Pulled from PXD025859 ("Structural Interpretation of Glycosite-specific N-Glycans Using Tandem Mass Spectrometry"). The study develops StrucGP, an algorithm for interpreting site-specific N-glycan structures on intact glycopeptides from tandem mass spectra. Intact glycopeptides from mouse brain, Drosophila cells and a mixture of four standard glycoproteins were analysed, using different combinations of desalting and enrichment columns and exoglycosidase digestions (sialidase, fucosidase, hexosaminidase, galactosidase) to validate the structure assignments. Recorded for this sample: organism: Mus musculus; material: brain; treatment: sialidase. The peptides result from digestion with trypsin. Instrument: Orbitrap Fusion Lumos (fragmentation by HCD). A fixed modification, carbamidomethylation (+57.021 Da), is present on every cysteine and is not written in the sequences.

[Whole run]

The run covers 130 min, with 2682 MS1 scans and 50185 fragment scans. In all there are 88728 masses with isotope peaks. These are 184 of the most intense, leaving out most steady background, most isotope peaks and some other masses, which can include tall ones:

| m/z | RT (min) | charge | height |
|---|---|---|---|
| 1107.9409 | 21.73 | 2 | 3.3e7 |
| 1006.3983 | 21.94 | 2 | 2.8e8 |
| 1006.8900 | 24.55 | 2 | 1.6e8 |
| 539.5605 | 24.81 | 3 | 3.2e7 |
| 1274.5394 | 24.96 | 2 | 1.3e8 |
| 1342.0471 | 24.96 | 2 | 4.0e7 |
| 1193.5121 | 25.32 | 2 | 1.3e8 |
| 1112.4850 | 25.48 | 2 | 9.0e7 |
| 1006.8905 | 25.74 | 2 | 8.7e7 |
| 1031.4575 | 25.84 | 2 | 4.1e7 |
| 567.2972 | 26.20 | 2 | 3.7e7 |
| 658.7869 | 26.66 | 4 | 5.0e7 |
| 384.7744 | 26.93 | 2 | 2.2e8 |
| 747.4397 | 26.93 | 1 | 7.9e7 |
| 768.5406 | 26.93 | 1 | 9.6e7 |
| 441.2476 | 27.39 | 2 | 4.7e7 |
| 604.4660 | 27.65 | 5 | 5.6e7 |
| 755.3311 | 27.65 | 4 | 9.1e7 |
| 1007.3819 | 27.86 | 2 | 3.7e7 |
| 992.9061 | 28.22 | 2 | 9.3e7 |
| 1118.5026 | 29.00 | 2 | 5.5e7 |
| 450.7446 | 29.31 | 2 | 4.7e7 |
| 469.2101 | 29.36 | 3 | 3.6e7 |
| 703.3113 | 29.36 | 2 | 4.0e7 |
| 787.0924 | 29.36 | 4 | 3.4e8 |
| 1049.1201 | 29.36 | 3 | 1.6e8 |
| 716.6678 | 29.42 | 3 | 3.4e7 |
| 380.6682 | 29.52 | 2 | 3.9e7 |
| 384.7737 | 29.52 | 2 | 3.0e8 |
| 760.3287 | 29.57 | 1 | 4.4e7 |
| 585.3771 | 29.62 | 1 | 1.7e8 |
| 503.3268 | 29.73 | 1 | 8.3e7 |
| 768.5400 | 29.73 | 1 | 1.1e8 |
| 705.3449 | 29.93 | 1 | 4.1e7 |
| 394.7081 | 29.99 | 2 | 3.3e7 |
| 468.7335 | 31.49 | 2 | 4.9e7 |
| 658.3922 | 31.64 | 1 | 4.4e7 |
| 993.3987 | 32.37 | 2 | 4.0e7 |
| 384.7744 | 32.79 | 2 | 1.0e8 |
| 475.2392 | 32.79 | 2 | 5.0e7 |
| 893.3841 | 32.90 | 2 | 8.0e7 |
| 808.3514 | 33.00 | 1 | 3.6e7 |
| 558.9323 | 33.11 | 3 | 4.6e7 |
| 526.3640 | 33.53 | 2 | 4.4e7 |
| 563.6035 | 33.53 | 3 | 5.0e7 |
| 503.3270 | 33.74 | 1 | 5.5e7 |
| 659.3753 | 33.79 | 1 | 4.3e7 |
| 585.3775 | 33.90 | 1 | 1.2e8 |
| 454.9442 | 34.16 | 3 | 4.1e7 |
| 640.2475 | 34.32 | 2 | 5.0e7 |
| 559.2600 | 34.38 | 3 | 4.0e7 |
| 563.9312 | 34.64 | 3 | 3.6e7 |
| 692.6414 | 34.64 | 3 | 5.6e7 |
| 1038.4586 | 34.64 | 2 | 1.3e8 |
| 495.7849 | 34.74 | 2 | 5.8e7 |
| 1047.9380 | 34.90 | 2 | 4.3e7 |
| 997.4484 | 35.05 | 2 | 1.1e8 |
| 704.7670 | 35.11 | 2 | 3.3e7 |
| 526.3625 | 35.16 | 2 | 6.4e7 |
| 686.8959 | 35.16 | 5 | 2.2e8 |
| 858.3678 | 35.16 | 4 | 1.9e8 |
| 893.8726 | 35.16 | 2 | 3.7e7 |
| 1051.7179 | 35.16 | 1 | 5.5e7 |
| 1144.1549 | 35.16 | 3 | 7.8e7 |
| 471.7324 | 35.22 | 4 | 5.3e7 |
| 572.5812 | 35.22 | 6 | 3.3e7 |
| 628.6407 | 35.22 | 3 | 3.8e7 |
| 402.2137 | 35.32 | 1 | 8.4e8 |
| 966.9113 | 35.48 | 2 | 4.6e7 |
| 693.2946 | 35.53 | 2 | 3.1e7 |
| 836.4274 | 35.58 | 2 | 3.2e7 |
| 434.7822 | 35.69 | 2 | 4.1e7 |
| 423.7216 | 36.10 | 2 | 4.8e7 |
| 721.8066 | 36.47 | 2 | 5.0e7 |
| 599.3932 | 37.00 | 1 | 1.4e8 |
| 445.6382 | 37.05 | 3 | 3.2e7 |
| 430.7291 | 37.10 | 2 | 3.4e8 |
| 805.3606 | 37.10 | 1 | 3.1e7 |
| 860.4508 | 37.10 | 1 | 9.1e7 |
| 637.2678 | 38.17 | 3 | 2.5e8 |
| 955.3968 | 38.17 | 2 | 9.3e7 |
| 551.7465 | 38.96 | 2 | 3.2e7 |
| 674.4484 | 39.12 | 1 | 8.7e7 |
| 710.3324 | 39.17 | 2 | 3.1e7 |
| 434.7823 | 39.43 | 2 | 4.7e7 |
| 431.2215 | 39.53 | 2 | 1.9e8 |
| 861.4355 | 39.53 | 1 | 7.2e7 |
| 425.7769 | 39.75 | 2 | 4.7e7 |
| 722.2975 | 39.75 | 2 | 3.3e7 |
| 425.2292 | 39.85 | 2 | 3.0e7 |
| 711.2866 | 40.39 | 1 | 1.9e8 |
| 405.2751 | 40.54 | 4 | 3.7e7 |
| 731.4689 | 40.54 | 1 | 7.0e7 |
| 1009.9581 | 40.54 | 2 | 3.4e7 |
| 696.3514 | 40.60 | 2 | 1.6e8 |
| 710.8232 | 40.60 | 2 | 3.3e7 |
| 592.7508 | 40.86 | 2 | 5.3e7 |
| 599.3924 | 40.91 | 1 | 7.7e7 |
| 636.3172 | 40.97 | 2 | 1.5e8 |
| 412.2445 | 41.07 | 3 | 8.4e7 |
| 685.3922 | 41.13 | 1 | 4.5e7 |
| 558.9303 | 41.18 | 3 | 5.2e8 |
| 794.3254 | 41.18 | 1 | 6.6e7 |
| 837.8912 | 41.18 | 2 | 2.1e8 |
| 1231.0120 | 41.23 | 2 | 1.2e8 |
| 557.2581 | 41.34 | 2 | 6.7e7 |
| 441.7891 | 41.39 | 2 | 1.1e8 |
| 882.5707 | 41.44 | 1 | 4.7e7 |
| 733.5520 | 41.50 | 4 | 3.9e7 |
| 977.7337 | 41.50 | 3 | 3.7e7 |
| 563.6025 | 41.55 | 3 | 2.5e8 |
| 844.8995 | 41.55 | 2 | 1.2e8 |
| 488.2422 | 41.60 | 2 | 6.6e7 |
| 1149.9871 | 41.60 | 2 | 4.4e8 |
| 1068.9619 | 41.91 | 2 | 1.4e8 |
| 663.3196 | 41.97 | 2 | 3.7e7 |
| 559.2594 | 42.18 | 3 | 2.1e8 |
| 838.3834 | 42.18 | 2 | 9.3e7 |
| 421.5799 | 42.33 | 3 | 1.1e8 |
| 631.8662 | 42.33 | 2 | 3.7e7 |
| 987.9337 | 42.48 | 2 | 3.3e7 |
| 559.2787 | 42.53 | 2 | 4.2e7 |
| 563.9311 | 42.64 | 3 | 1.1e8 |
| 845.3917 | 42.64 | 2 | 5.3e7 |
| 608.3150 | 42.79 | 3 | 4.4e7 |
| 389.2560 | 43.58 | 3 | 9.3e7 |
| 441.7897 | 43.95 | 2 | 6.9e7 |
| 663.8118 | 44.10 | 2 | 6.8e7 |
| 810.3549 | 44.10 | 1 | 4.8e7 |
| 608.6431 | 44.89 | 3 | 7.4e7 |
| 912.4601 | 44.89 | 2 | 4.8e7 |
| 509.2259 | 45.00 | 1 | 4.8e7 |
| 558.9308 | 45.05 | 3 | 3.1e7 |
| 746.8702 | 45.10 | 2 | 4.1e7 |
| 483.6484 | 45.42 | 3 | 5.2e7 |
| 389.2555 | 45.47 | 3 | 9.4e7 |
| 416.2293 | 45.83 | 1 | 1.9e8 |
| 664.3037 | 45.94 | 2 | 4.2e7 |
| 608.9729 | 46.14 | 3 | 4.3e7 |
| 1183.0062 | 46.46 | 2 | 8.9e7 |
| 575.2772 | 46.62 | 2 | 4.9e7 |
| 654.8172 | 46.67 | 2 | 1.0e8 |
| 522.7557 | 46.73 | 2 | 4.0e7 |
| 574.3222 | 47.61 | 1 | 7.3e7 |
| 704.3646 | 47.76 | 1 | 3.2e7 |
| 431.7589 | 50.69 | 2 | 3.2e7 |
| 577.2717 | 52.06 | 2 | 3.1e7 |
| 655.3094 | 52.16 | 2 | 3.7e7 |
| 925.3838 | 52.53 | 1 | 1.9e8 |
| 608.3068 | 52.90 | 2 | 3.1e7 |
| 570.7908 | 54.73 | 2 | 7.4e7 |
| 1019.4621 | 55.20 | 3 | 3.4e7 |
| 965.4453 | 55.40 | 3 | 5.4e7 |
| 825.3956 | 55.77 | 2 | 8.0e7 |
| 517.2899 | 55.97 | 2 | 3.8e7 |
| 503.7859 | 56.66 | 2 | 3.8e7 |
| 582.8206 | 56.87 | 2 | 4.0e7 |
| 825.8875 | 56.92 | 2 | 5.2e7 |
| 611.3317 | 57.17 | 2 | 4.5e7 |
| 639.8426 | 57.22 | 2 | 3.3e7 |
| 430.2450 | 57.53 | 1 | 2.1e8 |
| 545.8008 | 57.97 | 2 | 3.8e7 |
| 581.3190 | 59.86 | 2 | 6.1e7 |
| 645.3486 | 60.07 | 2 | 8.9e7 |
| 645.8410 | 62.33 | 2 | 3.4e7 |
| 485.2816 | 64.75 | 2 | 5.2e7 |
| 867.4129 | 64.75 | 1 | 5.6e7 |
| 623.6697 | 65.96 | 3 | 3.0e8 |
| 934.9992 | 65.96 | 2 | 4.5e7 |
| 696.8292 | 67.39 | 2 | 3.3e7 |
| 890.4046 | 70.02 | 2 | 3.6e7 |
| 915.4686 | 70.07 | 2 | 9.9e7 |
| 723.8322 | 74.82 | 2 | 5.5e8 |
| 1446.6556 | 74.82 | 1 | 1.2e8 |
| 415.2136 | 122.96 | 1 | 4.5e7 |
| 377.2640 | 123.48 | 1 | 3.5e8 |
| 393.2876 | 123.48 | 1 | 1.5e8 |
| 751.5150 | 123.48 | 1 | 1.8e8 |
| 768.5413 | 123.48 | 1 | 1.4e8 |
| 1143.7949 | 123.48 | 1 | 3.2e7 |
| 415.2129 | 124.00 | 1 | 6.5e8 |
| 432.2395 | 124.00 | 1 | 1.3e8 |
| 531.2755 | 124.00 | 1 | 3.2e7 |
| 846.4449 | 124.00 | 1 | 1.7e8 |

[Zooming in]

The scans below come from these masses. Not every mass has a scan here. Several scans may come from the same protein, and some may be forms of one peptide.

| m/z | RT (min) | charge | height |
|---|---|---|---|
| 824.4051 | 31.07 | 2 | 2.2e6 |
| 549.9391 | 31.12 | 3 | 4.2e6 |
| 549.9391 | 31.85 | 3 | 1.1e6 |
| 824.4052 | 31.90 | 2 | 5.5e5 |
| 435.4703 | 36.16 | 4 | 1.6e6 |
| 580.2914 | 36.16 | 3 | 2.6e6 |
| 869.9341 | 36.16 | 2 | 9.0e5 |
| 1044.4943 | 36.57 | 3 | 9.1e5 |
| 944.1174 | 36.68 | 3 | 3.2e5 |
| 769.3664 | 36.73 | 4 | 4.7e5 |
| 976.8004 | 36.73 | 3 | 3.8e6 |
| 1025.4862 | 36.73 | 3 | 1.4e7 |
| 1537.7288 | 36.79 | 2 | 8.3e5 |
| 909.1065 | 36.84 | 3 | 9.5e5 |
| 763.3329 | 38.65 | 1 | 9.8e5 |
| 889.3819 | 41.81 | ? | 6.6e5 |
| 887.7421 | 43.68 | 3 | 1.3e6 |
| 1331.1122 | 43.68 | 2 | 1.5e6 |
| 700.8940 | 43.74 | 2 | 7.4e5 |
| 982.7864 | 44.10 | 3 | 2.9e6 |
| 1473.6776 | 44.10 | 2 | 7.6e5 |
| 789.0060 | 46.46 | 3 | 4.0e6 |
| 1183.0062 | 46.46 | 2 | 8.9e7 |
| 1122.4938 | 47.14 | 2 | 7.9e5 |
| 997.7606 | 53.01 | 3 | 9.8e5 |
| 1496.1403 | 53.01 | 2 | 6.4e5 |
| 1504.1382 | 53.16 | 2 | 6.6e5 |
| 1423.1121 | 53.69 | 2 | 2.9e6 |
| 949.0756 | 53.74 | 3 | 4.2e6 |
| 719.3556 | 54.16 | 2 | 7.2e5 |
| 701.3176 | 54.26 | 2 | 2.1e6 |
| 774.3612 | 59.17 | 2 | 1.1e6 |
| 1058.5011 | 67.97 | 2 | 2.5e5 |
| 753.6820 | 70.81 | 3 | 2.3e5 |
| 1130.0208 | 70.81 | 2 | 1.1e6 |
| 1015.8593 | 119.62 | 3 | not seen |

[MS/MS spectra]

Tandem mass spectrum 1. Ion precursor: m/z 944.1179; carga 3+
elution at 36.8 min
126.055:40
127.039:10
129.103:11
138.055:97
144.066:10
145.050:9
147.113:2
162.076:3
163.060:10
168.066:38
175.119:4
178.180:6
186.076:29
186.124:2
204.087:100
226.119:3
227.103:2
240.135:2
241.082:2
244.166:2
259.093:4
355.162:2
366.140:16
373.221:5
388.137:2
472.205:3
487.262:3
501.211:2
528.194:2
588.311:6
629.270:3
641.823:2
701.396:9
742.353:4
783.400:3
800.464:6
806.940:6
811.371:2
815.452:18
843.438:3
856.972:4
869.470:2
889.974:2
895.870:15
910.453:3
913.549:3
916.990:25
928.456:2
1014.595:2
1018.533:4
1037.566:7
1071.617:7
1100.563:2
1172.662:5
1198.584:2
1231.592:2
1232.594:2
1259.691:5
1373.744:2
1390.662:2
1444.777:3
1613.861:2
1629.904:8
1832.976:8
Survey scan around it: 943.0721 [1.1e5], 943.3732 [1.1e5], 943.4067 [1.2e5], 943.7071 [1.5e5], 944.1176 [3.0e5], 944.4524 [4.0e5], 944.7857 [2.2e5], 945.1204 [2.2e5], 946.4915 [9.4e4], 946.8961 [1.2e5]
Fragment annotation: 204.087 is ox HexNAc, 138.055 is ox HexNAc fragment, 168.066 is ox HexNAc-2H2O, 186.076 is ox HexNAc-H2O, 916.990 is Y1^2+, 815.452 is Y0^2+, 366.140 is ox HexHexNAc, 144.066 is ox HexNAc fragment, 701.396 is y6, 1629.904 is Y0, 1832.976 is Y1, 1071.617 is y10, 800.464 is y7, 588.311 is y5, 1259.691 is y12, 1172.662 is y11, 373.221 is y3, 175.119 is y1, 1018.533 is Y2^2+, 913.549 is y8, 487.262 is y4, 1444.777 is y14, 528.194 is ox Hex2HexNAc, 186.124 is b2, 240.135 is b3-NH3, 1373.744 is y13, 1014.595 is y9
Peptide matches:
1) GKANSTGTLVITNPTR with an N-glycan of about 1200 Da, composition not settled: fairly high, 90%
Source protein: Contactin-1 (Cntn1, P12960)

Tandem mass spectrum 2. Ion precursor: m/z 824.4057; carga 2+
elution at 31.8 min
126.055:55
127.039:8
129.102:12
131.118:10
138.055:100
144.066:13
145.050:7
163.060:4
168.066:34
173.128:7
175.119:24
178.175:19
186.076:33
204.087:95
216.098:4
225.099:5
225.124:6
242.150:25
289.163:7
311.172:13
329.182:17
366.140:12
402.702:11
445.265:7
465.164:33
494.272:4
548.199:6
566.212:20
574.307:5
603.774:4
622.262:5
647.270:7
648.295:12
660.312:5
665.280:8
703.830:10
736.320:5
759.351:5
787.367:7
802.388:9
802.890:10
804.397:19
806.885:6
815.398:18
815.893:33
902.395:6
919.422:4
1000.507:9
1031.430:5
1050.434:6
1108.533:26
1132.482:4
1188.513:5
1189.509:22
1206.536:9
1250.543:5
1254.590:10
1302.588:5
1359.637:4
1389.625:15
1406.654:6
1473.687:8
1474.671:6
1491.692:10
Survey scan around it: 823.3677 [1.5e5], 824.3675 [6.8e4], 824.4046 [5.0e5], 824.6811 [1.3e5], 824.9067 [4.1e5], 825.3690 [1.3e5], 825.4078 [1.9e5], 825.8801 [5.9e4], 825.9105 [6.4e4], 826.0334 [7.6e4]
Fragment annotation: none
Peptide matches: unknown

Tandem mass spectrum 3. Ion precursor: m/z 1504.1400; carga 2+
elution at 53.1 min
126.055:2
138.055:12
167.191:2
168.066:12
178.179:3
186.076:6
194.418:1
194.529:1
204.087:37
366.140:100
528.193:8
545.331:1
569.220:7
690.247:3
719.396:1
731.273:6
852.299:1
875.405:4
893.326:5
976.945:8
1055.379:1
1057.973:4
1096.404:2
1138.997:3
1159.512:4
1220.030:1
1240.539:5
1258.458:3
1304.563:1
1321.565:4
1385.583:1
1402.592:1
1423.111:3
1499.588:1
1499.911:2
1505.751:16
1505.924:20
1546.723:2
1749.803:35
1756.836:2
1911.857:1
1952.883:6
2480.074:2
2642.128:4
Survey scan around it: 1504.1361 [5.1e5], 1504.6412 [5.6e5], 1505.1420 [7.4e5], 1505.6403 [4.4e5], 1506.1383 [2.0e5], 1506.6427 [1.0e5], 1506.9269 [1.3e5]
Fragment annotation: none
Peptide matches: unassigned

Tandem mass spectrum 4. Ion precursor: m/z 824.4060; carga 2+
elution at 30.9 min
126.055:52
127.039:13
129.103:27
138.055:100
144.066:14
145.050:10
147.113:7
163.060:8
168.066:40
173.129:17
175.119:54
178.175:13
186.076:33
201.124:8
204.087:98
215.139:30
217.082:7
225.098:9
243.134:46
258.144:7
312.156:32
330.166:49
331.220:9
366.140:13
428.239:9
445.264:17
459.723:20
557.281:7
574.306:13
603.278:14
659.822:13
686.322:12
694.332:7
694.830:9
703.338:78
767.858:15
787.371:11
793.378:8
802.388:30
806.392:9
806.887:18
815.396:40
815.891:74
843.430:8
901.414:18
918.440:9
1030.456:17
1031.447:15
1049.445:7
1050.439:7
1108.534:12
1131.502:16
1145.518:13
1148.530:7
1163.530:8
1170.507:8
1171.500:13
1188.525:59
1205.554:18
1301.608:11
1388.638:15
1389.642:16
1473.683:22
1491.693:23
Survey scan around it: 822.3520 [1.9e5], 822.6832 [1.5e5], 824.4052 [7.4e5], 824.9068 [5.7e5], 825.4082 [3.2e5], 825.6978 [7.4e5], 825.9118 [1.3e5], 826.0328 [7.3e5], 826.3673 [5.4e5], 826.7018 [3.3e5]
Fragment annotation: 815.891 is parent-NH3^2+, 1188.525 is y10-NH3, 175.119 is y1, 330.166 is b3, 243.134 is b2, 815.396 is parent-H2O^2+, 312.156 is b3-H2O, 215.139 is a2, 1473.683 is b13, 459.723 is y7^2+, 901.414 is y7-NH3, 1205.554 is y10, 173.129 is internal SI-CO, 1030.456 is y8-NH3, 445.264 is y3, 1131.502 is y9-NH3, 1389.642 is y12-NH3 isotope, 1388.638 is y12-NH3, 767.858 is y13^2+, 603.278 is y10^2+, 574.306 is y4, 659.822 is y11^2+, 686.322 is y5-NH3, 787.371 is y6-NH3, 1301.608 is y11-NH3, 331.220 is y2, 694.830 is y12-NH3^2+, 918.440 is y7, 428.239 is y3-NH3, 201.124 is internal SI, 217.082 is internal Q[Deamidated]S, 557.281 is y4-NH3, 258.144 is internal SIG, 694.332 is y12-H2O^2+, 1148.530 is y9
Peptide matches:
1) LQ[Deamidated]SIGTENTEENRR: high, 99%
Source protein: Fructose-bisphosphate aldolase A (Aldoa, P05064)

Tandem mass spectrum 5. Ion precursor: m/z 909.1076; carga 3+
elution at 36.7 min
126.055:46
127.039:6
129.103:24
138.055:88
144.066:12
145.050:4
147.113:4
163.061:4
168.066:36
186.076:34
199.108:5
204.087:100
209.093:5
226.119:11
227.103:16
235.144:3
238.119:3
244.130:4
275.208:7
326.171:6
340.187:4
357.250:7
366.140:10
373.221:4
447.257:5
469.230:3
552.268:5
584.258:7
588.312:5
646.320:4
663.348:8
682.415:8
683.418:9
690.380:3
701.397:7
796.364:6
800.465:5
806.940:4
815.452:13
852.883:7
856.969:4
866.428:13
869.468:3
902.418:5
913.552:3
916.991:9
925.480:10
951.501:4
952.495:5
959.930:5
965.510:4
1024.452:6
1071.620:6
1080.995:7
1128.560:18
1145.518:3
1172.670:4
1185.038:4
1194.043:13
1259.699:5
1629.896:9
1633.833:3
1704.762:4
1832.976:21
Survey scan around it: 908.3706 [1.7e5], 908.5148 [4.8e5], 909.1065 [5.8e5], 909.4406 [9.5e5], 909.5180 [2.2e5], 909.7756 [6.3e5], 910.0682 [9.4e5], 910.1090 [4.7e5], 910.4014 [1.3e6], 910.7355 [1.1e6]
Fragment annotation: 204.087 is ox HexNAc, 138.055 is ox HexNAc fragment, 168.066 is ox HexNAc-2H2O, 186.076 is ox HexNAc-H2O, 1832.976 is Y1, 815.452 is Y0^2+, 144.066 is ox HexNAc fragment, 366.140 is ox HexHexNAc, 916.991 is Y1^2+, 1629.896 is Y0, 701.397 is y6, 1071.620 is y10, 199.108 is internal PT, 588.312 is y5, 800.465 is y7, 1259.699 is y12, 373.221 is y3, 1172.670 is y11, 913.552 is y8
Peptide matches:
1) GKANSTGTLVITNPTR, glycosylated (about 1095 Da of glycan, composition uncertain): fairly high, 90%
Source protein: Contactin-1 (Cntn1, P12960)

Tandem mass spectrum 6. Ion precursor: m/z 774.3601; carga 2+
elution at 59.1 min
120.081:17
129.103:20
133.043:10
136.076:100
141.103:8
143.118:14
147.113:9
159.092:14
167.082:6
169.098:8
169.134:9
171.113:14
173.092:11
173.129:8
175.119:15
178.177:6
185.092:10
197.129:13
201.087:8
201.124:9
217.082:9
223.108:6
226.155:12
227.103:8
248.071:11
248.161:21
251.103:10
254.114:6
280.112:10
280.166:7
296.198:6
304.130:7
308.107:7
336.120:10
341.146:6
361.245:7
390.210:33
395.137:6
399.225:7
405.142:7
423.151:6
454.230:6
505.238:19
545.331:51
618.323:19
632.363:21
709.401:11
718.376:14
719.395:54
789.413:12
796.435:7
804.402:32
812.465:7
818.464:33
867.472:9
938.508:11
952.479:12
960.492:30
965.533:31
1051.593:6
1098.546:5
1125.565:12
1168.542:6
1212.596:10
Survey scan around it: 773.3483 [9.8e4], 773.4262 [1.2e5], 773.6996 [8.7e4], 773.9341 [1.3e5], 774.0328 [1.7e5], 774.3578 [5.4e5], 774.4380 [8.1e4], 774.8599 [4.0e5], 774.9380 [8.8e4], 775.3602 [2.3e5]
Fragment annotation: 136.076 is imm(Y), 719.395 is y7, 545.331 is y5, 818.464 is y8, 965.533 is y9, 632.363 is y6, 248.161 is y2, 129.103 is y1-H2O, 120.081 is imm(F), 1125.565 is y10, 248.071 is internal SC, 251.103 is internal YS, 185.092 is internal SP, 336.120 is b3, 1212.596 is y11, 133.043 is imm(C(cam)), 280.112 is internal CF-CO, 147.113 is y1, 201.124 is internal SI, 173.129 is internal SI-CO, 405.142 is b4-H2O, 308.107 is internal CF, 399.225 is internal PSIT, 361.245 is y3, 395.137 is internal SCF, 423.151 is b4, 223.108 is internal YS-CO, 167.082 is internal SP-H2O
Peptide matches:
1) GN[Deamidated]YSCFVSSPSITK: high, 98%
Source protein: Contactin-1 (Cntn1, P12960)

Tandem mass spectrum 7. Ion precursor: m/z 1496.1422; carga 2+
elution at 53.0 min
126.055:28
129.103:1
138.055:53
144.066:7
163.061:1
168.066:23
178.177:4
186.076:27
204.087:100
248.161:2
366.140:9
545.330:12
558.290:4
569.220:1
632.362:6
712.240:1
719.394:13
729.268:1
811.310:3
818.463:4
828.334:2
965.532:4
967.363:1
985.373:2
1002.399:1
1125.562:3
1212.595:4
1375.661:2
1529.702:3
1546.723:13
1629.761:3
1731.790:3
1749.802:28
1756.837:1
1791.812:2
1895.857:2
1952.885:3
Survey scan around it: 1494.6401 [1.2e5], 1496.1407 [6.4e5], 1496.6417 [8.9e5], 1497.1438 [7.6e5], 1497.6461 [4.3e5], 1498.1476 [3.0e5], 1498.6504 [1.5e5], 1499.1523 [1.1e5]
Fragment annotation: 204.087 is ox HexNAc, 138.055 is ox HexNAc fragment, 1749.802 is Y1, 186.076 is ox HexNAc-H2O, 168.066 is ox HexNAc-2H2O, 1546.723 is Y0, 719.394 is y7, 545.330 is y5, 366.140 is ox HexHexNAc, 144.066 is ox HexNAc fragment, 632.362 is y6, 818.463 is y8, 1212.595 is y11, 965.532 is y9, 1952.885 is Y2, 811.310 is b7-NH3, 1125.562 is y10, 1895.857 is Y1+Fuc, 1375.661 is y12, 248.161 is y2, 828.334 is b7, 985.373 is b9-NH3, 129.103 is y1-H2O, 1002.399 is b9, 712.240 is b6-NH3, 729.268 is b6
Peptide matches:
1) GNYSCFVSSPSITK carrying about 1445 Da of N-glycan of unsettled composition: fairly high, 90%
Source protein: Contactin-1 (Cntn1, P12960)

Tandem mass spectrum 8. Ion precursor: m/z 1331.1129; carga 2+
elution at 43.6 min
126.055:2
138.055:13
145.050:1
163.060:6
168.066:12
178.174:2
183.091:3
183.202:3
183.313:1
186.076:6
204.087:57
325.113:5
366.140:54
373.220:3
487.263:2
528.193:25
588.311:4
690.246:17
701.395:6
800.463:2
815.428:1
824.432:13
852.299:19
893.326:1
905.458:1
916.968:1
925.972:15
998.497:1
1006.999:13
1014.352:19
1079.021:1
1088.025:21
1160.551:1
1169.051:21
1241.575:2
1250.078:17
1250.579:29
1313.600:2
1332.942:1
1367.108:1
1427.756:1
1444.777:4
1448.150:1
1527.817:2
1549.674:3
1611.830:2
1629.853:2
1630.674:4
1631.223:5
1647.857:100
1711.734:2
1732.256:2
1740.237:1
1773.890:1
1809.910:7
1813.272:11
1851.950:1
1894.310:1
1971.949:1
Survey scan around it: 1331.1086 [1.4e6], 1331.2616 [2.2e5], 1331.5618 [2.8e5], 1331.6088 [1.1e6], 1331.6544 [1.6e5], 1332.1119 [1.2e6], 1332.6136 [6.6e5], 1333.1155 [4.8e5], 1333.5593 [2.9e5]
Fragment annotation: 1647.857 is Y1, 204.087 is ox HexNAc, 366.140 is ox HexHexNAc, 528.193 is ox Hex2HexNAc, 1088.025 is Y4^2+, 1169.051 is Y5^2+, 925.972 is Y2^2+, 824.432 is Y1^2+, 138.055 is ox HexNAc fragment, 1006.999 is Y3^2+, 168.066 is ox HexNAc-2H2O, 186.076 is ox HexNAc-H2O, 701.395 is y6, 1444.777 is Y0, 588.311 is y5, 373.220 is y3, 487.263 is y4, 800.463 is y7
Peptide matches:
1) ANSTGTLVITNPTR plus an N-glycan near 1216 Da; its composition is open: fairly high, 90%
Source protein: Contactin-1 (Cntn1, P12960)

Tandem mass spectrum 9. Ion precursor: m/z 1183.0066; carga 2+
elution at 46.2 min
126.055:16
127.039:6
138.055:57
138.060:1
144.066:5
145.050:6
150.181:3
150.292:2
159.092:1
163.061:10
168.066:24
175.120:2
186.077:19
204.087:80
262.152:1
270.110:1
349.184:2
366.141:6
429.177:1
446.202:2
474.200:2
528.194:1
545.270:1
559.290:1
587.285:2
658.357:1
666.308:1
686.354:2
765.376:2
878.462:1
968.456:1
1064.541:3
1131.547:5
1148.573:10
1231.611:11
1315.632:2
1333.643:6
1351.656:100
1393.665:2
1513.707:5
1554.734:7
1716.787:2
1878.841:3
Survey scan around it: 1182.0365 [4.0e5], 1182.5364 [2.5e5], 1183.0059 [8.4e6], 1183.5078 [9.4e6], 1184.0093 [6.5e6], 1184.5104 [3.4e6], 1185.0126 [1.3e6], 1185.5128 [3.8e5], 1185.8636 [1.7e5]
Fragment annotation: 1351.656 is Y1, 204.087 is ox HexNAc, 138.055 is ox HexNAc fragment, 168.066 is ox HexNAc-2H2O, 186.077 is ox HexNAc-H2O, 1148.573 is Y0, 1554.734 is Y2, 366.141 is ox HexHexNAc, 144.066 is ox HexNAc fragment, 1878.841 is Y4, 1716.787 is Y3, 349.184 is y3, 587.285 is b5, 446.202 is y4-NH3, 175.120 is y1, 686.354 is b6, 474.200 is b4, 270.110 is b3-H2O, 159.092 is imm(W), 528.194 is ox Hex2HexNAc, 658.357 is y6-NH3, 262.152 is y2, 545.270 is y5-NH3, 559.290 is a5
Peptide matches:
1) GTEWLVN[Glycan:HexNAc2Hex5]SSR: fairly high, 90%
Source protein: Contactin-1 (Cntn1, P12960)

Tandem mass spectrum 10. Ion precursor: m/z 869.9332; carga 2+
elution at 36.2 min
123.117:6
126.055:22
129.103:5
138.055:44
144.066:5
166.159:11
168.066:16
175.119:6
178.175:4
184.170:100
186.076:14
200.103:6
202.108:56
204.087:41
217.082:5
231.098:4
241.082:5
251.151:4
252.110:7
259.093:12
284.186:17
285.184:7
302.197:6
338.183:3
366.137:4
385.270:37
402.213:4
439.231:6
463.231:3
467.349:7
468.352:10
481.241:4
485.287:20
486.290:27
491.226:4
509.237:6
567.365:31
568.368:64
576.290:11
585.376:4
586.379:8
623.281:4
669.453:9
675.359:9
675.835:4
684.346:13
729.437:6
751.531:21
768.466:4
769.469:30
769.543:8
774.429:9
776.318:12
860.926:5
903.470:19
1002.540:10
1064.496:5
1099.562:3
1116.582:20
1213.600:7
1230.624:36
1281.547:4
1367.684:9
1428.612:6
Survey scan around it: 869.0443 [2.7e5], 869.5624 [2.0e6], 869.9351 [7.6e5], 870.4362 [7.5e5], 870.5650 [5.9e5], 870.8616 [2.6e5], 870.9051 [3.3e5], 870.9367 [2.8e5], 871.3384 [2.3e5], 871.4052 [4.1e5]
Fragment annotation: 1230.624 is y10, 1116.582 is y9, 903.470 is y7, 684.346 is y11^2+, 259.093 is b2, 576.290 is y4, 1002.540 is y8, 675.359 is y5, 1367.684 is y11, 774.429 is y6, 1213.600 is y10-NH3, 509.237 is b4, 175.119 is y1, 439.231 is y3, 1064.496 is b9, 241.082 is b2-H2O, 860.926 is parent-H2O^2+, 231.098 is a2, 675.835 is y11-NH3^2+, 491.226 is b4-H2O, 481.241 is a4, 623.281 is b5, 1099.562 is y9-NH3, 338.183 is y2
Peptide matches:
1) EEIHNNVEVVHTYR: high, 99%
Source protein: Protein NDRG1 (Ndrg1, Q62433)

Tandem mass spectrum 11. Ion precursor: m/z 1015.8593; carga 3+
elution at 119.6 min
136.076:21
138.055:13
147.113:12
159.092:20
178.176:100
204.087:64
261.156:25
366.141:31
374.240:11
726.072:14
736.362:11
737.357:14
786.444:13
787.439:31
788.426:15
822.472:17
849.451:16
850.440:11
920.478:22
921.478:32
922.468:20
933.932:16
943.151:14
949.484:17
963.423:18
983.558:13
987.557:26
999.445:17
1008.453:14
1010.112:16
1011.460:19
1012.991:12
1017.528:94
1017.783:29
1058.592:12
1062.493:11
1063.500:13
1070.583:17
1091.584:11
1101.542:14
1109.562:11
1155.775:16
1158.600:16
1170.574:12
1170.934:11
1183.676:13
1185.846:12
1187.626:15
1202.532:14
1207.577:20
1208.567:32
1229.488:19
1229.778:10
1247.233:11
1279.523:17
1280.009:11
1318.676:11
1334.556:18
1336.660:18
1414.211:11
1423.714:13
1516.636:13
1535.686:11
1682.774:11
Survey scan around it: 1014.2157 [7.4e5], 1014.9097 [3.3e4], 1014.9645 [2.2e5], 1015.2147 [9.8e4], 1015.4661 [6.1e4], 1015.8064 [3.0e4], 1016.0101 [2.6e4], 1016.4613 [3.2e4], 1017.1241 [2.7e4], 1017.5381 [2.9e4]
Fragment annotation: 787.439 is y7, 987.557 is y9, 261.156 is y2, 1070.583 is b11, 822.472 is b9, 1187.626 is y11, 1183.676 is b12, 147.113 is y1, 1058.592 is y10, 1414.211 is y28-NH3^2+, 374.240 is y3
Peptide matches:
1) TVPPAVTGVTFLSGGQSEEEASINLN[Deamidated]AINK at M+1: fairly high, 90%
Source protein: Fructose-bisphosphate aldolase A (Aldoa, P05064)

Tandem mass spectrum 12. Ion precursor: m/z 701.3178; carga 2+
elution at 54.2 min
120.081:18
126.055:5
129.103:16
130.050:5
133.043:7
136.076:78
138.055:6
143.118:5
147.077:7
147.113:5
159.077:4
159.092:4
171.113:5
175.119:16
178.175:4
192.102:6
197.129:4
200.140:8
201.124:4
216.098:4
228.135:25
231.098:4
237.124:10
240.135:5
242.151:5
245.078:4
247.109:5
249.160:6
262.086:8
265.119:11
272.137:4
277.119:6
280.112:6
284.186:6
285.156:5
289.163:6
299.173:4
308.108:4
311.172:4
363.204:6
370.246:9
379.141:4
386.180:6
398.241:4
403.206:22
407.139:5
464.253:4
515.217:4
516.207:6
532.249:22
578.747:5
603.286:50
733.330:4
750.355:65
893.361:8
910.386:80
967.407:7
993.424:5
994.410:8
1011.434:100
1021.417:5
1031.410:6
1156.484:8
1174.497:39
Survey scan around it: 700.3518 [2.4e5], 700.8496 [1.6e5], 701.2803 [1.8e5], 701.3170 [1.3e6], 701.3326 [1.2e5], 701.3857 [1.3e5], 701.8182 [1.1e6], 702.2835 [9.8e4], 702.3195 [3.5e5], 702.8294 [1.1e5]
Fragment annotation: 1011.434 is y8, 910.386 is y7, 136.076 is imm(Y), 750.355 is y6, 603.286 is y5, 1174.497 is y9, 228.135 is b3, 532.249 is y4, 403.206 is y3, 120.081 is imm(F), 175.119 is y1, 265.119 is internal YT, 237.124 is internal YT-CO, 1156.484 is y9-H2O, 893.361 is y7-NH3, 200.140 is a3, 994.410 is y8-NH3, 262.086 is internal TC, 133.043 is imm(C(cam)), 289.163 is y2, 280.112 is internal CF-CO, 386.180 is y3-NH3, 993.424 is y8-H2O, 171.113 is internal GI, 247.109 is internal YT-H2O, 143.118 is internal GI-CO, 578.747 is y9-H2O^2+, 733.330 is y6-NH3, 272.137 is y2-NH3, 515.217 is y4-NH3, 308.108 is internal CF
Peptide matches:
1) GGIYTCFAENNR: high, 99%
Source protein: Contactin-1 (Cntn1, P12960)

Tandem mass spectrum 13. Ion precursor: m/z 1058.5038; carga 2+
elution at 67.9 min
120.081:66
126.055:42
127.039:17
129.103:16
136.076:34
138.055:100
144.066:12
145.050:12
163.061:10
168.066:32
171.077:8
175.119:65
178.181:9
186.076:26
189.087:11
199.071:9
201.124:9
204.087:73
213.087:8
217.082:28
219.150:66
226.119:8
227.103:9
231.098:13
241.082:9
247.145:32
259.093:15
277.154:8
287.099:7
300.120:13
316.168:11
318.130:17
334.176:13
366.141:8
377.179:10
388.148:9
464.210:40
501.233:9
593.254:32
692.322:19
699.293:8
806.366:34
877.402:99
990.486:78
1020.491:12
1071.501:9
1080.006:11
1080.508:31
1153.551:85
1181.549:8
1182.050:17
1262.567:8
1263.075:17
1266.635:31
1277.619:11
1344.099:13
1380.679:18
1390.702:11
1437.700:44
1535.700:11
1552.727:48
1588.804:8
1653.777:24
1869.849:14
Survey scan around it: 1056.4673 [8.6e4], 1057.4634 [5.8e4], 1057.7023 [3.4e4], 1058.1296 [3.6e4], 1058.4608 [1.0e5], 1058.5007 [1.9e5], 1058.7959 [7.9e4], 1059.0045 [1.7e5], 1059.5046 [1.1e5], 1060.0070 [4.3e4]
Fragment annotation: 877.402 is y8, 1153.551 is y10, 990.486 is y9, 219.150 is a2, 120.081 is imm(F), 175.119 is y1, 1552.727 is y14, 1437.700 is y13, 464.210 is y4, 806.366 is y7, 136.076 is imm(Y), 247.145 is b2, 593.254 is y5, 1266.635 is y11, 217.082 is internal SQ[Deamidated], 1653.777 is y15, 692.322 is y6, 1380.679 is y12, 318.130 is internal SQ[Deamidated]T, 1869.849 is y17, 334.176 is b3, 231.098 is internal Q[Deamidated]T, 300.120 is internal SQ[Deamidated]T-H2O, 316.168 is b3-H2O, 1535.700 is y14-NH3, 189.087 is internal SQ[Deamidated]-CO, 377.179 is y3, 388.148 is internal TN[Deamidated]GN, 199.071 is internal SQ[Deamidated]-H2O, 213.087 is internal Q[Deamidated]T-H2O, 277.154 is internal LY, 287.099 is internal N[Deamidated]GN
Peptide matches:
1) FVSQ[Deamidated]TN[Deamidated]GNLYIANVESSDR: medium, 75%
2) FVSQTN[Deamidated]GNLYIANVESSDR at M+1: very low, 25%
The extra dalton could be deamidation or an isotope peak.
Source protein: Contactin-1 (Cntn1, P12960)

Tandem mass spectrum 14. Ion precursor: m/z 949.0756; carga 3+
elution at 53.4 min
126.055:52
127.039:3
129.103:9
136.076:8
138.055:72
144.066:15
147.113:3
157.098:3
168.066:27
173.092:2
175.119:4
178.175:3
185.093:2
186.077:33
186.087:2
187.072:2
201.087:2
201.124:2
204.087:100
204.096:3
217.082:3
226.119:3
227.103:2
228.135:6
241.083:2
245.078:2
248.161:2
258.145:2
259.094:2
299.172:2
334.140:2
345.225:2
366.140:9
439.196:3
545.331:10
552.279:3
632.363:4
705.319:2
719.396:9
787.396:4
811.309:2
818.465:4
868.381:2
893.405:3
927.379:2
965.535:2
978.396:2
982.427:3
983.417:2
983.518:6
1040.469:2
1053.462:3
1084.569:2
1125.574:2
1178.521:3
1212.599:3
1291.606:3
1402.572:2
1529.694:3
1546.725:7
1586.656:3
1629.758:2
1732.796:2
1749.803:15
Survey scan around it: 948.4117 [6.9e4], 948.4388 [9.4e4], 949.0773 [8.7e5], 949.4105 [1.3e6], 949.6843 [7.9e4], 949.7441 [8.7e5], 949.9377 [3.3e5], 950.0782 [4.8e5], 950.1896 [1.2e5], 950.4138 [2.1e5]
Fragment annotation: 204.087 is ox HexNAc, 138.055 is ox HexNAc fragment, 186.077 is ox HexNAc-H2O, 168.066 is ox HexNAc-2H2O, 1749.803 is Y1, 144.066 is ox HexNAc fragment, 545.331 is y5, 366.140 is ox HexHexNAc, 129.103 is y1-H2O, 719.396 is y7, 136.076 is imm(Y), 1546.725 is Y0, 632.363 is y6, 818.465 is y8, 1212.599 is y11, 147.113 is y1, 157.098 is internal SP-CO, 965.535 is y9, 201.124 is internal SI, 185.093 is internal SP, 1125.574 is y10, 248.161 is y2, 811.309 is b7-NH3
Peptide matches:
1) GNYSCFVSSPSITK with an N-glycan of about 1298 Da, composition not settled: fairly high, 90%
Source protein: Contactin-1 (Cntn1, P12960)

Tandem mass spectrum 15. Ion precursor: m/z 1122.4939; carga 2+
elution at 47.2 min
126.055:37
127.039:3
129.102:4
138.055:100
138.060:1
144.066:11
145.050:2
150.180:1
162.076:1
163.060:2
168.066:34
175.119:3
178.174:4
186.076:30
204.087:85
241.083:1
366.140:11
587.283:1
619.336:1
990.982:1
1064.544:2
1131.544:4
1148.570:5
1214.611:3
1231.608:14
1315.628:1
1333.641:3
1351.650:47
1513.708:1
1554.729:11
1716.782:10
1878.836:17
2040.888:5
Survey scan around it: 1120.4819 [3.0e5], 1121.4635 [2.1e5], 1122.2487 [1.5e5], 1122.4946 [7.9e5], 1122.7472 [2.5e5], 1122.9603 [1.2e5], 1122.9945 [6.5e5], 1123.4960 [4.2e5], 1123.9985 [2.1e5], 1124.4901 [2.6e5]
Fragment annotation: 138.055 is ox HexNAc fragment, 204.087 is ox HexNAc, 1351.650 is Y1, 168.066 is ox HexNAc-2H2O, 186.076 is ox HexNAc-H2O, 1878.836 is Y4, 366.140 is ox HexHexNAc, 144.066 is ox HexNAc fragment, 1554.729 is Y2, 1716.782 is Y3, 2040.888 is Y5, 1148.570 is Y0, 175.119 is y1, 587.283 is b5
Peptide matches:
1) GTEWLVN[Glycan:HexNAc3Hex3]SSR: fairly high, 90%
Source protein: Contactin-1 (Cntn1, P12960)

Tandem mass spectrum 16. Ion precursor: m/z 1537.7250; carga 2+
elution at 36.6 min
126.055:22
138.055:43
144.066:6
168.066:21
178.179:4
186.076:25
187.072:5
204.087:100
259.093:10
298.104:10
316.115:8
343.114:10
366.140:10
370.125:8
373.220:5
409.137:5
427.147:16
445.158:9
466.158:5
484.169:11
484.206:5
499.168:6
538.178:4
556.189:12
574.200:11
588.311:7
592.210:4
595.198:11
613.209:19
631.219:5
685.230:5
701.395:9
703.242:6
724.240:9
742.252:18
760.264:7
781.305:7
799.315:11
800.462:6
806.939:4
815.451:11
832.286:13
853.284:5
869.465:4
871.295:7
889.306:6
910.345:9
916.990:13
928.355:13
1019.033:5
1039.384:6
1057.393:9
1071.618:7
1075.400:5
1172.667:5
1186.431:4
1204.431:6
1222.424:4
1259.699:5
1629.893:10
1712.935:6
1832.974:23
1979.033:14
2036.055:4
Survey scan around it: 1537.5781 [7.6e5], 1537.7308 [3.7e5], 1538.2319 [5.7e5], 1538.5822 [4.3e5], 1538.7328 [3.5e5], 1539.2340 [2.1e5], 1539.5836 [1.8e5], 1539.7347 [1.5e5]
Fragment annotation: 204.087 is ox HexNAc, 138.055 is ox HexNAc fragment, 186.076 is ox HexNAc-H2O, 1832.974 is Y1, 168.066 is ox HexNAc-2H2O, 1979.033 is Y1+Fuc, 916.990 is Y1^2+, 815.451 is Y0^2+, 366.140 is ox HexHexNAc, 1629.893 is Y0, 701.395 is y6, 588.311 is y5, 1071.618 is y10, 800.462 is y7, 144.066 is ox HexNAc fragment, 373.220 is y3, 1172.667 is y11, 1259.699 is y12, 2036.055 is Y2
Peptide matches:
1) GKAN[Glycan:HexNAc4Hex3Fuc1]STGTLVITNPTR: fairly high, 90%
Source protein: Contactin-1 (Cntn1, P12960)

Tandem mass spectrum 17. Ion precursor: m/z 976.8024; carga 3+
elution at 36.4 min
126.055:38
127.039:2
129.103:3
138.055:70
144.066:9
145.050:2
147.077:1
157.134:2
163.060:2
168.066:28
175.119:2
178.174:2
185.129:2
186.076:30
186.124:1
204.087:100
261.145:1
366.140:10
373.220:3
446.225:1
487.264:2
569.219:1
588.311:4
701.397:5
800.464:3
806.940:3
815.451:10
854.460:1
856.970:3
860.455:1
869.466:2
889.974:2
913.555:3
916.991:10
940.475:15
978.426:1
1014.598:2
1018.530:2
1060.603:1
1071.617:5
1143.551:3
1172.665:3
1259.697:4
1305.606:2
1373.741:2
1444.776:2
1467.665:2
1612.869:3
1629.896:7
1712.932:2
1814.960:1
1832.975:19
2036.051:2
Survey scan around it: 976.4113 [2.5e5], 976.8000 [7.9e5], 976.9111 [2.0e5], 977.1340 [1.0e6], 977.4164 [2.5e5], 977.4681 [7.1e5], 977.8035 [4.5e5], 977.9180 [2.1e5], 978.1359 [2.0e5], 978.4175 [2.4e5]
Fragment annotation: 204.087 is ox HexNAc, 138.055 is ox HexNAc fragment, 186.076 is ox HexNAc-H2O, 168.066 is ox HexNAc-2H2O, 1832.975 is Y1, 916.991 is Y1^2+, 815.451 is Y0^2+, 366.140 is ox HexHexNAc, 144.066 is ox HexNAc fragment, 1629.896 is Y0, 701.397 is y6, 1071.617 is y10, 588.311 is y5, 1259.697 is y12, 1172.665 is y11, 800.464 is y7, 373.220 is y3, 913.555 is y8, 487.264 is y4, 2036.051 is Y2, 1444.776 is y14, 175.119 is y1, 1018.530 is Y2^2+, 1373.741 is y13, 1014.598 is y9, 186.124 is b2
Peptide matches:
1) GKANSTGTLVITNPTR carrying about 1299 Da of N-glycan of unsettled composition: fairly high, 90%
Source protein: Contactin-1 (Cntn1, P12960)

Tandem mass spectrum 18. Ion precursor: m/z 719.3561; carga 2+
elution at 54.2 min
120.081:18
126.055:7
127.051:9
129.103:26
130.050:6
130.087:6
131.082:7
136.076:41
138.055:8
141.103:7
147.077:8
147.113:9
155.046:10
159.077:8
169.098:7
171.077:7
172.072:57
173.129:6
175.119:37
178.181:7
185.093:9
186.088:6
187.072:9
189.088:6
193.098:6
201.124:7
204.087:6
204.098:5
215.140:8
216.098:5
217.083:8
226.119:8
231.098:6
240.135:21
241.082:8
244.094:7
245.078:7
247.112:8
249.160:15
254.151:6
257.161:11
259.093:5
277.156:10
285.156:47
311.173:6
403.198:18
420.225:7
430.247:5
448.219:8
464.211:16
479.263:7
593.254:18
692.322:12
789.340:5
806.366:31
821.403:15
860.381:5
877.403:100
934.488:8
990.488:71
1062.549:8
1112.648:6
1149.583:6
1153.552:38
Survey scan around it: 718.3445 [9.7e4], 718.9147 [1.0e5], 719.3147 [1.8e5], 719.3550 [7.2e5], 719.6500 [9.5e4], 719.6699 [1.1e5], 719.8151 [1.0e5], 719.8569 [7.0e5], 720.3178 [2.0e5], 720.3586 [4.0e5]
Fragment annotation: 877.403 is y8, 990.488 is y9, 172.072 is b2, 285.156 is b3, 136.076 is imm(Y), 1153.552 is y10, 175.119 is y1, 806.366 is y7, 593.254 is y5, 464.211 is y4, 249.160 is internal LY-CO, 692.322 is y6, 257.161 is a3, 155.046 is b2-NH3, 277.156 is internal LY, 448.219 is b4, 217.083 is internal ES, 420.225 is a4, 189.088 is internal ES-CO, 186.088 is internal AN, 789.340 is y7-NH3, 860.381 is y8-NH3
Peptide matches:
1) GNLYIANVESSDR: high, 99%
Source protein: Contactin-1 (Cntn1, P12960)

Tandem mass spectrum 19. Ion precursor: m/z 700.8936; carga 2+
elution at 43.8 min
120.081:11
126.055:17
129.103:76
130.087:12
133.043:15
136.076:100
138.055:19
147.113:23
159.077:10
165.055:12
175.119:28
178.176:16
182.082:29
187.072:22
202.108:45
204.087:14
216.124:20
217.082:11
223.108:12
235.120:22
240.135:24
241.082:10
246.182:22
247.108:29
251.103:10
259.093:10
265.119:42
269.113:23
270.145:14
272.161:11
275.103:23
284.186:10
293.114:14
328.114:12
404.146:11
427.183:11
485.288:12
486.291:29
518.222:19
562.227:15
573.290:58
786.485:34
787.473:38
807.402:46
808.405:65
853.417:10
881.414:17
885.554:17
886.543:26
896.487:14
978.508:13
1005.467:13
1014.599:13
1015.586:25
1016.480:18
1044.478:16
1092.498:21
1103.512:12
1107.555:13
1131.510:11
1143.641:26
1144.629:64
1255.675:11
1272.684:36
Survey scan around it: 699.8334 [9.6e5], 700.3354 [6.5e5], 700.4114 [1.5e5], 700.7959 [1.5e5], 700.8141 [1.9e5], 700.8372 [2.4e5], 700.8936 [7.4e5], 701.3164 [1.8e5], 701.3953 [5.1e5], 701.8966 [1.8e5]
Fragment annotation: 1144.629 is y10, 787.473 is y7, 1272.684 is y11, 175.119 is y1, 886.543 is y8, 1015.586 is y9, 240.135 is b2-NH3
Peptide matches:
1) KQEEVSAIVIQ[Deamidated]R: low, 50%
2) KQEEVSALVIQ[Deamidated]R: low, 50%
Mass alone cannot separate the I and L versions.
Source protein: Sodium channel protein type 2 subunit alpha (Scn2a, B1AWN6)

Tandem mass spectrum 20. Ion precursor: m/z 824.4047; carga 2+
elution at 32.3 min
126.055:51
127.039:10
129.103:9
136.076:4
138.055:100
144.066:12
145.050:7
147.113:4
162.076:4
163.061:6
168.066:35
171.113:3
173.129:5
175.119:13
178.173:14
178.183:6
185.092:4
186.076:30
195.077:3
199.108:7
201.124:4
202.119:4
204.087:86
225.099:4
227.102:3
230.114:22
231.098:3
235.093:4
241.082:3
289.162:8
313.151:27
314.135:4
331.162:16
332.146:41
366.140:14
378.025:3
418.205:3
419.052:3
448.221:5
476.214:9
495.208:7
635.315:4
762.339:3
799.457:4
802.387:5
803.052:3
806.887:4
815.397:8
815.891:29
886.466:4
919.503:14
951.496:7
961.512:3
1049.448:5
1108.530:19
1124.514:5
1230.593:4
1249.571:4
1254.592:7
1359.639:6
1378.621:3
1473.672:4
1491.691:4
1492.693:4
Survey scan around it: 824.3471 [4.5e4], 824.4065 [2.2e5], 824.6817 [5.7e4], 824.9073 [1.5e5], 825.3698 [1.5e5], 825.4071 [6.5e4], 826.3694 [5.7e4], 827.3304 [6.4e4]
Fragment annotation: 815.891 is parent-NH3^2+, 175.119 is y1, 815.397 is parent-H2O^2+, 289.162 is y2, 1359.639 is b12, 1049.448 is y9, 1230.593 is b11, 1492.693 is y13 isotope, 886.466 is b8, 1473.672 is b13, 1249.571 is y11, 1491.691 is y13, 1378.621 is y12, 418.205 is y3, 762.339 is y6
Peptide matches:
1) RLQ[Deamidated]SIGTENTEENR: fairly high, 90%
Source protein: Fructose-bisphosphate aldolase A (Aldoa, P05064)

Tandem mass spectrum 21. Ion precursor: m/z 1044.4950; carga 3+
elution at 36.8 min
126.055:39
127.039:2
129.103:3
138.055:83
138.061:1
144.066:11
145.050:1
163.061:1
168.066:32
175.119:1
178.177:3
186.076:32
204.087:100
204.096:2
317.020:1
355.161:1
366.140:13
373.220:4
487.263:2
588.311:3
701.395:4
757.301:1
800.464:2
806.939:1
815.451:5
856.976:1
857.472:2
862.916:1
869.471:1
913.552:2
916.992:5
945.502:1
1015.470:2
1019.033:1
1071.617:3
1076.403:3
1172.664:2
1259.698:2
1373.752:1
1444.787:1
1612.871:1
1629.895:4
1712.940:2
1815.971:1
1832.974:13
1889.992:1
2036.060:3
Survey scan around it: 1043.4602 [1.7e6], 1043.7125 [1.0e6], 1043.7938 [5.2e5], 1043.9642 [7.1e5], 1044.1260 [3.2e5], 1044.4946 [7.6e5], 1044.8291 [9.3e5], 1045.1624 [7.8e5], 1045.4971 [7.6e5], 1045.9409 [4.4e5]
Fragment annotation: 204.087 is ox HexNAc, 138.055 is ox HexNAc fragment, 168.066 is ox HexNAc-2H2O, 186.076 is ox HexNAc-H2O, 366.140 is ox HexHexNAc, 1832.974 is Y1, 144.066 is ox HexNAc fragment, 916.992 is Y1^2+, 815.451 is Y0^2+, 1629.895 is Y0, 701.395 is y6, 373.220 is y3, 588.311 is y5, 1071.617 is y10, 2036.060 is Y2, 1259.698 is y12, 1172.664 is y11, 800.464 is y7, 913.552 is y8, 487.263 is y4, 1444.787 is y14, 175.119 is y1, 1373.752 is y13
Peptide matches:
1) GKANSTGTLVITNPTR carrying about 1502 Da of N-glycan of unsettled composition: fairly high, 90%
Source protein: Contactin-1 (Cntn1, P12960)

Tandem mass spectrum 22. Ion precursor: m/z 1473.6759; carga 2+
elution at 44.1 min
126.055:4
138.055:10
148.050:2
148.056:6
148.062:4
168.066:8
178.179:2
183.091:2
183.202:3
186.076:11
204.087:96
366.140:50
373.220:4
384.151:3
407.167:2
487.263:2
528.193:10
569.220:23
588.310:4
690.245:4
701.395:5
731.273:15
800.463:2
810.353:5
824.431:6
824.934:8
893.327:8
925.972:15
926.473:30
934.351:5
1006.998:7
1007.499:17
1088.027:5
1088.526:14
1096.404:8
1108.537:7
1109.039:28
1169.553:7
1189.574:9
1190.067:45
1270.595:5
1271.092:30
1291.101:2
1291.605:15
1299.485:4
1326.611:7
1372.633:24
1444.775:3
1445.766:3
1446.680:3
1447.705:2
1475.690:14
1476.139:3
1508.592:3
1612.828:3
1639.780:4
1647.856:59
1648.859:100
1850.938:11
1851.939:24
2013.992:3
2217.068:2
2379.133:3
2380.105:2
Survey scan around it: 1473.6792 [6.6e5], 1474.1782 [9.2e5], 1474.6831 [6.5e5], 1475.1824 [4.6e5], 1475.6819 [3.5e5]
Fragment annotation: 1648.859 is Y1 isotope, 204.087 is ox HexNAc, 1647.856 is Y1, 366.140 is ox HexHexNAc, 926.473 is Y2^2+ isotope, 1851.939 is Y2 isotope, 1007.499 is Y3^2+ isotope, 925.972 is Y2^2+, 1850.938 is Y2, 186.076 is ox HexNAc-H2O, 528.193 is ox Hex2HexNAc, 138.055 is ox HexNAc fragment, 824.934 is Y1^2+ isotope, 168.066 is ox HexNAc-2H2O, 1006.998 is Y3^2+, 824.431 is Y1^2+, 701.395 is y6, 1088.027 is Y4^2+, 373.220 is y3, 588.310 is y5, 1445.766 is Y0 isotope, 1444.775 is Y0, 487.263 is y4, 800.463 is y7
Peptide matches:
1) AN[Glycan:HexNAc5Hex3]STGTLVITNPTR: fairly high, 90%
Source protein: Contactin-1 (Cntn1, P12960)

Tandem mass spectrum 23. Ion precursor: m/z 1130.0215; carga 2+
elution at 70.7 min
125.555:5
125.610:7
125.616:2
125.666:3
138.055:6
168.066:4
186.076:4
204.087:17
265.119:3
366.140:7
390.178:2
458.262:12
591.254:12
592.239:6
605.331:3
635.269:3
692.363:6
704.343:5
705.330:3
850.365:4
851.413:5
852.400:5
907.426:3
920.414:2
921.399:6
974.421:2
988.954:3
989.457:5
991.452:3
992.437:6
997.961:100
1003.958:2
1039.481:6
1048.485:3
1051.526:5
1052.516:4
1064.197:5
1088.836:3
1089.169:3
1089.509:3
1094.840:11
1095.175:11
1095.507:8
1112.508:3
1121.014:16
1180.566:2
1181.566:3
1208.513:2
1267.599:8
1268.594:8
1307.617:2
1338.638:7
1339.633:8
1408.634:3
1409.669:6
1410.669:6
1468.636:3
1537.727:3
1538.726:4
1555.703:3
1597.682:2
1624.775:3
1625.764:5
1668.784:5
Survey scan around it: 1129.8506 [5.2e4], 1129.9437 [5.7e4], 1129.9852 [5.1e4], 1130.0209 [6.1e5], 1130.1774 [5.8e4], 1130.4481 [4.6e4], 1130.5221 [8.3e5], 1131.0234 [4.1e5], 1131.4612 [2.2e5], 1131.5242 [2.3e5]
Fragment annotation: 997.961 is y20^2+, 1121.014 is parent-H2O^2+, 591.254 is y5, 1268.594 is y11 isotope, 1339.633 is y12 isotope, 1267.599 is y11, 1338.638 is y12, 1410.669 is y13 isotope, 992.437 is b11, 1039.481 is b21^2+, 921.399 is b10, 1409.669 is y13, 851.413 is y7, 1668.784 is b17, 989.457 is y20-NH3^2+, 1051.526 is y9, 704.343 is y6, 850.365 is b9, 1538.726 is y15 isotope, 988.954 is y20-H2O^2+, 1048.485 is y21^2+, 1408.634 is b15, 1624.775 is y16, 1537.727 is y15, 635.269 is b6, 1555.703 is b16, 1181.566 is y10 isotope, 265.119 is b2, 1208.513 is b13, 390.178 is y3, 1180.566 is y10, 1003.958 is b20^2+, 974.421 is b11-H2O
Peptide matches:
1) YTPSGQ[Deamidated]SGAAASESLFISNHAY: fairly high, 95%
Source protein: Fructose-bisphosphate aldolase A (Aldoa, P05064)

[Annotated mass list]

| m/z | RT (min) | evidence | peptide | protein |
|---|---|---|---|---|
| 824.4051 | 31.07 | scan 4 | LQ[Deamidated]SIGTENTEENRR | Aldoa |
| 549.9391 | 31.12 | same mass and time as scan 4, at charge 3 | LQ[Deamidated]SIGTENTEENRR | Aldoa |
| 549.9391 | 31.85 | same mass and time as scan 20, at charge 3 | RLQ[Deamidated]SIGTENTEENR | Aldoa |
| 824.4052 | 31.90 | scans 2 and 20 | RLQ[Deamidated]SIGTENTEENR | Aldoa |
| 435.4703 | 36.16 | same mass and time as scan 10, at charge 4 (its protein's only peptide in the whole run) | EEIHNNVEVVHTYR | Ndrg1 (rests on one peptide) |
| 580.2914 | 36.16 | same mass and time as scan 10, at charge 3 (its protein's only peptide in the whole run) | EEIHNNVEVVHTYR | Ndrg1 (rests on one peptide) |
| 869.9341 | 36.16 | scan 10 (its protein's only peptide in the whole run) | EEIHNNVEVVHTYR | Ndrg1 (rests on one peptide) |
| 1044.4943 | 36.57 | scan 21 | GKANSTGTLVITNPTR with an N-glycan of about 1502 Da, composition not settled | Cntn1 |
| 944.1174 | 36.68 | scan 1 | GKANSTGTLVITNPTR plus an N-glycan near 1200 Da; its composition is open | Cntn1 |
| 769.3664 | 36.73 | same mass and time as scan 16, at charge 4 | GKAN[Glycan:HexNAc4Hex3Fuc1]STGTLVITNPTR | Cntn1 |
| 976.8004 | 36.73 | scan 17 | GKANSTGTLVITNPTR, glycosylated (about 1299 Da of glycan, composition uncertain) | Cntn1 |
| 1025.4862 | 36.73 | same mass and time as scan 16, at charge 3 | GKAN[Glycan:HexNAc4Hex3Fuc1]STGTLVITNPTR | Cntn1 |
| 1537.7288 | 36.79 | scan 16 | GKAN[Glycan:HexNAc4Hex3Fuc1]STGTLVITNPTR | Cntn1 |
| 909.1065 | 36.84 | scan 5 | GKANSTGTLVITNPTR carrying about 1095 Da of N-glycan of unsettled composition | Cntn1 |
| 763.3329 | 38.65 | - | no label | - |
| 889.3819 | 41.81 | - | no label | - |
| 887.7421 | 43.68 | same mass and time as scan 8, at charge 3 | ANSTGTLVITNPTR, glycosylated (about 1216 Da of glycan, composition uncertain) | Cntn1 |
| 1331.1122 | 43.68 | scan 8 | ANSTGTLVITNPTR with an N-glycan of about 1216 Da, composition not settled | Cntn1 |
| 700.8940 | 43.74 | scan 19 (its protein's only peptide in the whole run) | KQEEVSAIVIQ[Deamidated]R (I or L uncertain) | Scn2a (rests on one peptide) |
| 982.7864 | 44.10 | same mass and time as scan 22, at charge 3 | AN[Glycan:HexNAc5Hex3]STGTLVITNPTR | Cntn1 |
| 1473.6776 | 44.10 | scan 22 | AN[Glycan:HexNAc5Hex3]STGTLVITNPTR | Cntn1 |
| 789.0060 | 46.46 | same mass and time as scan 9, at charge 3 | GTEWLVN[Glycan:HexNAc2Hex5]SSR | Cntn1 |
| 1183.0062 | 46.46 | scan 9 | GTEWLVN[Glycan:HexNAc2Hex5]SSR | Cntn1 |
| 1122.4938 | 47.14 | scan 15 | GTEWLVN[Glycan:HexNAc3Hex3]SSR | Cntn1 |
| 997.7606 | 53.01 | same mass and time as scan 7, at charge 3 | GNYSCFVSSPSITK plus an N-glycan near 1445 Da; its composition is open | Cntn1 |
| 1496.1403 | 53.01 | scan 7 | GNYSCFVSSPSITK with an N-glycan of about 1445 Da, composition not settled | Cntn1 |
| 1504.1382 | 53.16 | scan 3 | no label | - |
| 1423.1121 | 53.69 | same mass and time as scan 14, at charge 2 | GNYSCFVSSPSITK with an N-glycan of about 1298 Da, composition not settled | Cntn1 |
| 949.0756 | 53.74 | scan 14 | GNYSCFVSSPSITK plus an N-glycan near 1298 Da; its composition is open | Cntn1 |
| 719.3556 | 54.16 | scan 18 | GNLYIANVESSDR | Cntn1 |
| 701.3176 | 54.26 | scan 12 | GGIYTCFAENNR | Cntn1 |
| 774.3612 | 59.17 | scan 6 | GN[Deamidated]YSCFVSSPSITK | Cntn1 |
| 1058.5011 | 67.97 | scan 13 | FVSQ[Deamidated]TN[Deamidated]GNLYIANVESSDR (uncertain) | Cntn1 |
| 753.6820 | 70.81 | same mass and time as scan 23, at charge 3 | YTPSGQ[Deamidated]SGAAASESLFISNHAY | Aldoa |
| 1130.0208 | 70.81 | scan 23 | YTPSGQ[Deamidated]SGAAASESLFISNHAY | Aldoa |
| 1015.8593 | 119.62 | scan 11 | TVPPAVTGVTFLSGGQSEEEASINLN[Deamidated]AINK at M+1 | Aldoa |

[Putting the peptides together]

- Scans 1, 5, 6, 7, 8, 9, 12, 13, 14, 15, 16, 17, 18, 21 and 22: 7 peptides of Contactin-1 (Cntn1, P12960). These scans cover residues 188-220, 451-460 and 479-506 of its 1020 residues.
- Scans 4, 11, 20 and 23: 4 peptides of Fructose-bisphosphate aldolase A (Aldoa, P05064). These scans cover residues 43-57, 260-289 and 343-364 of its 364 residues.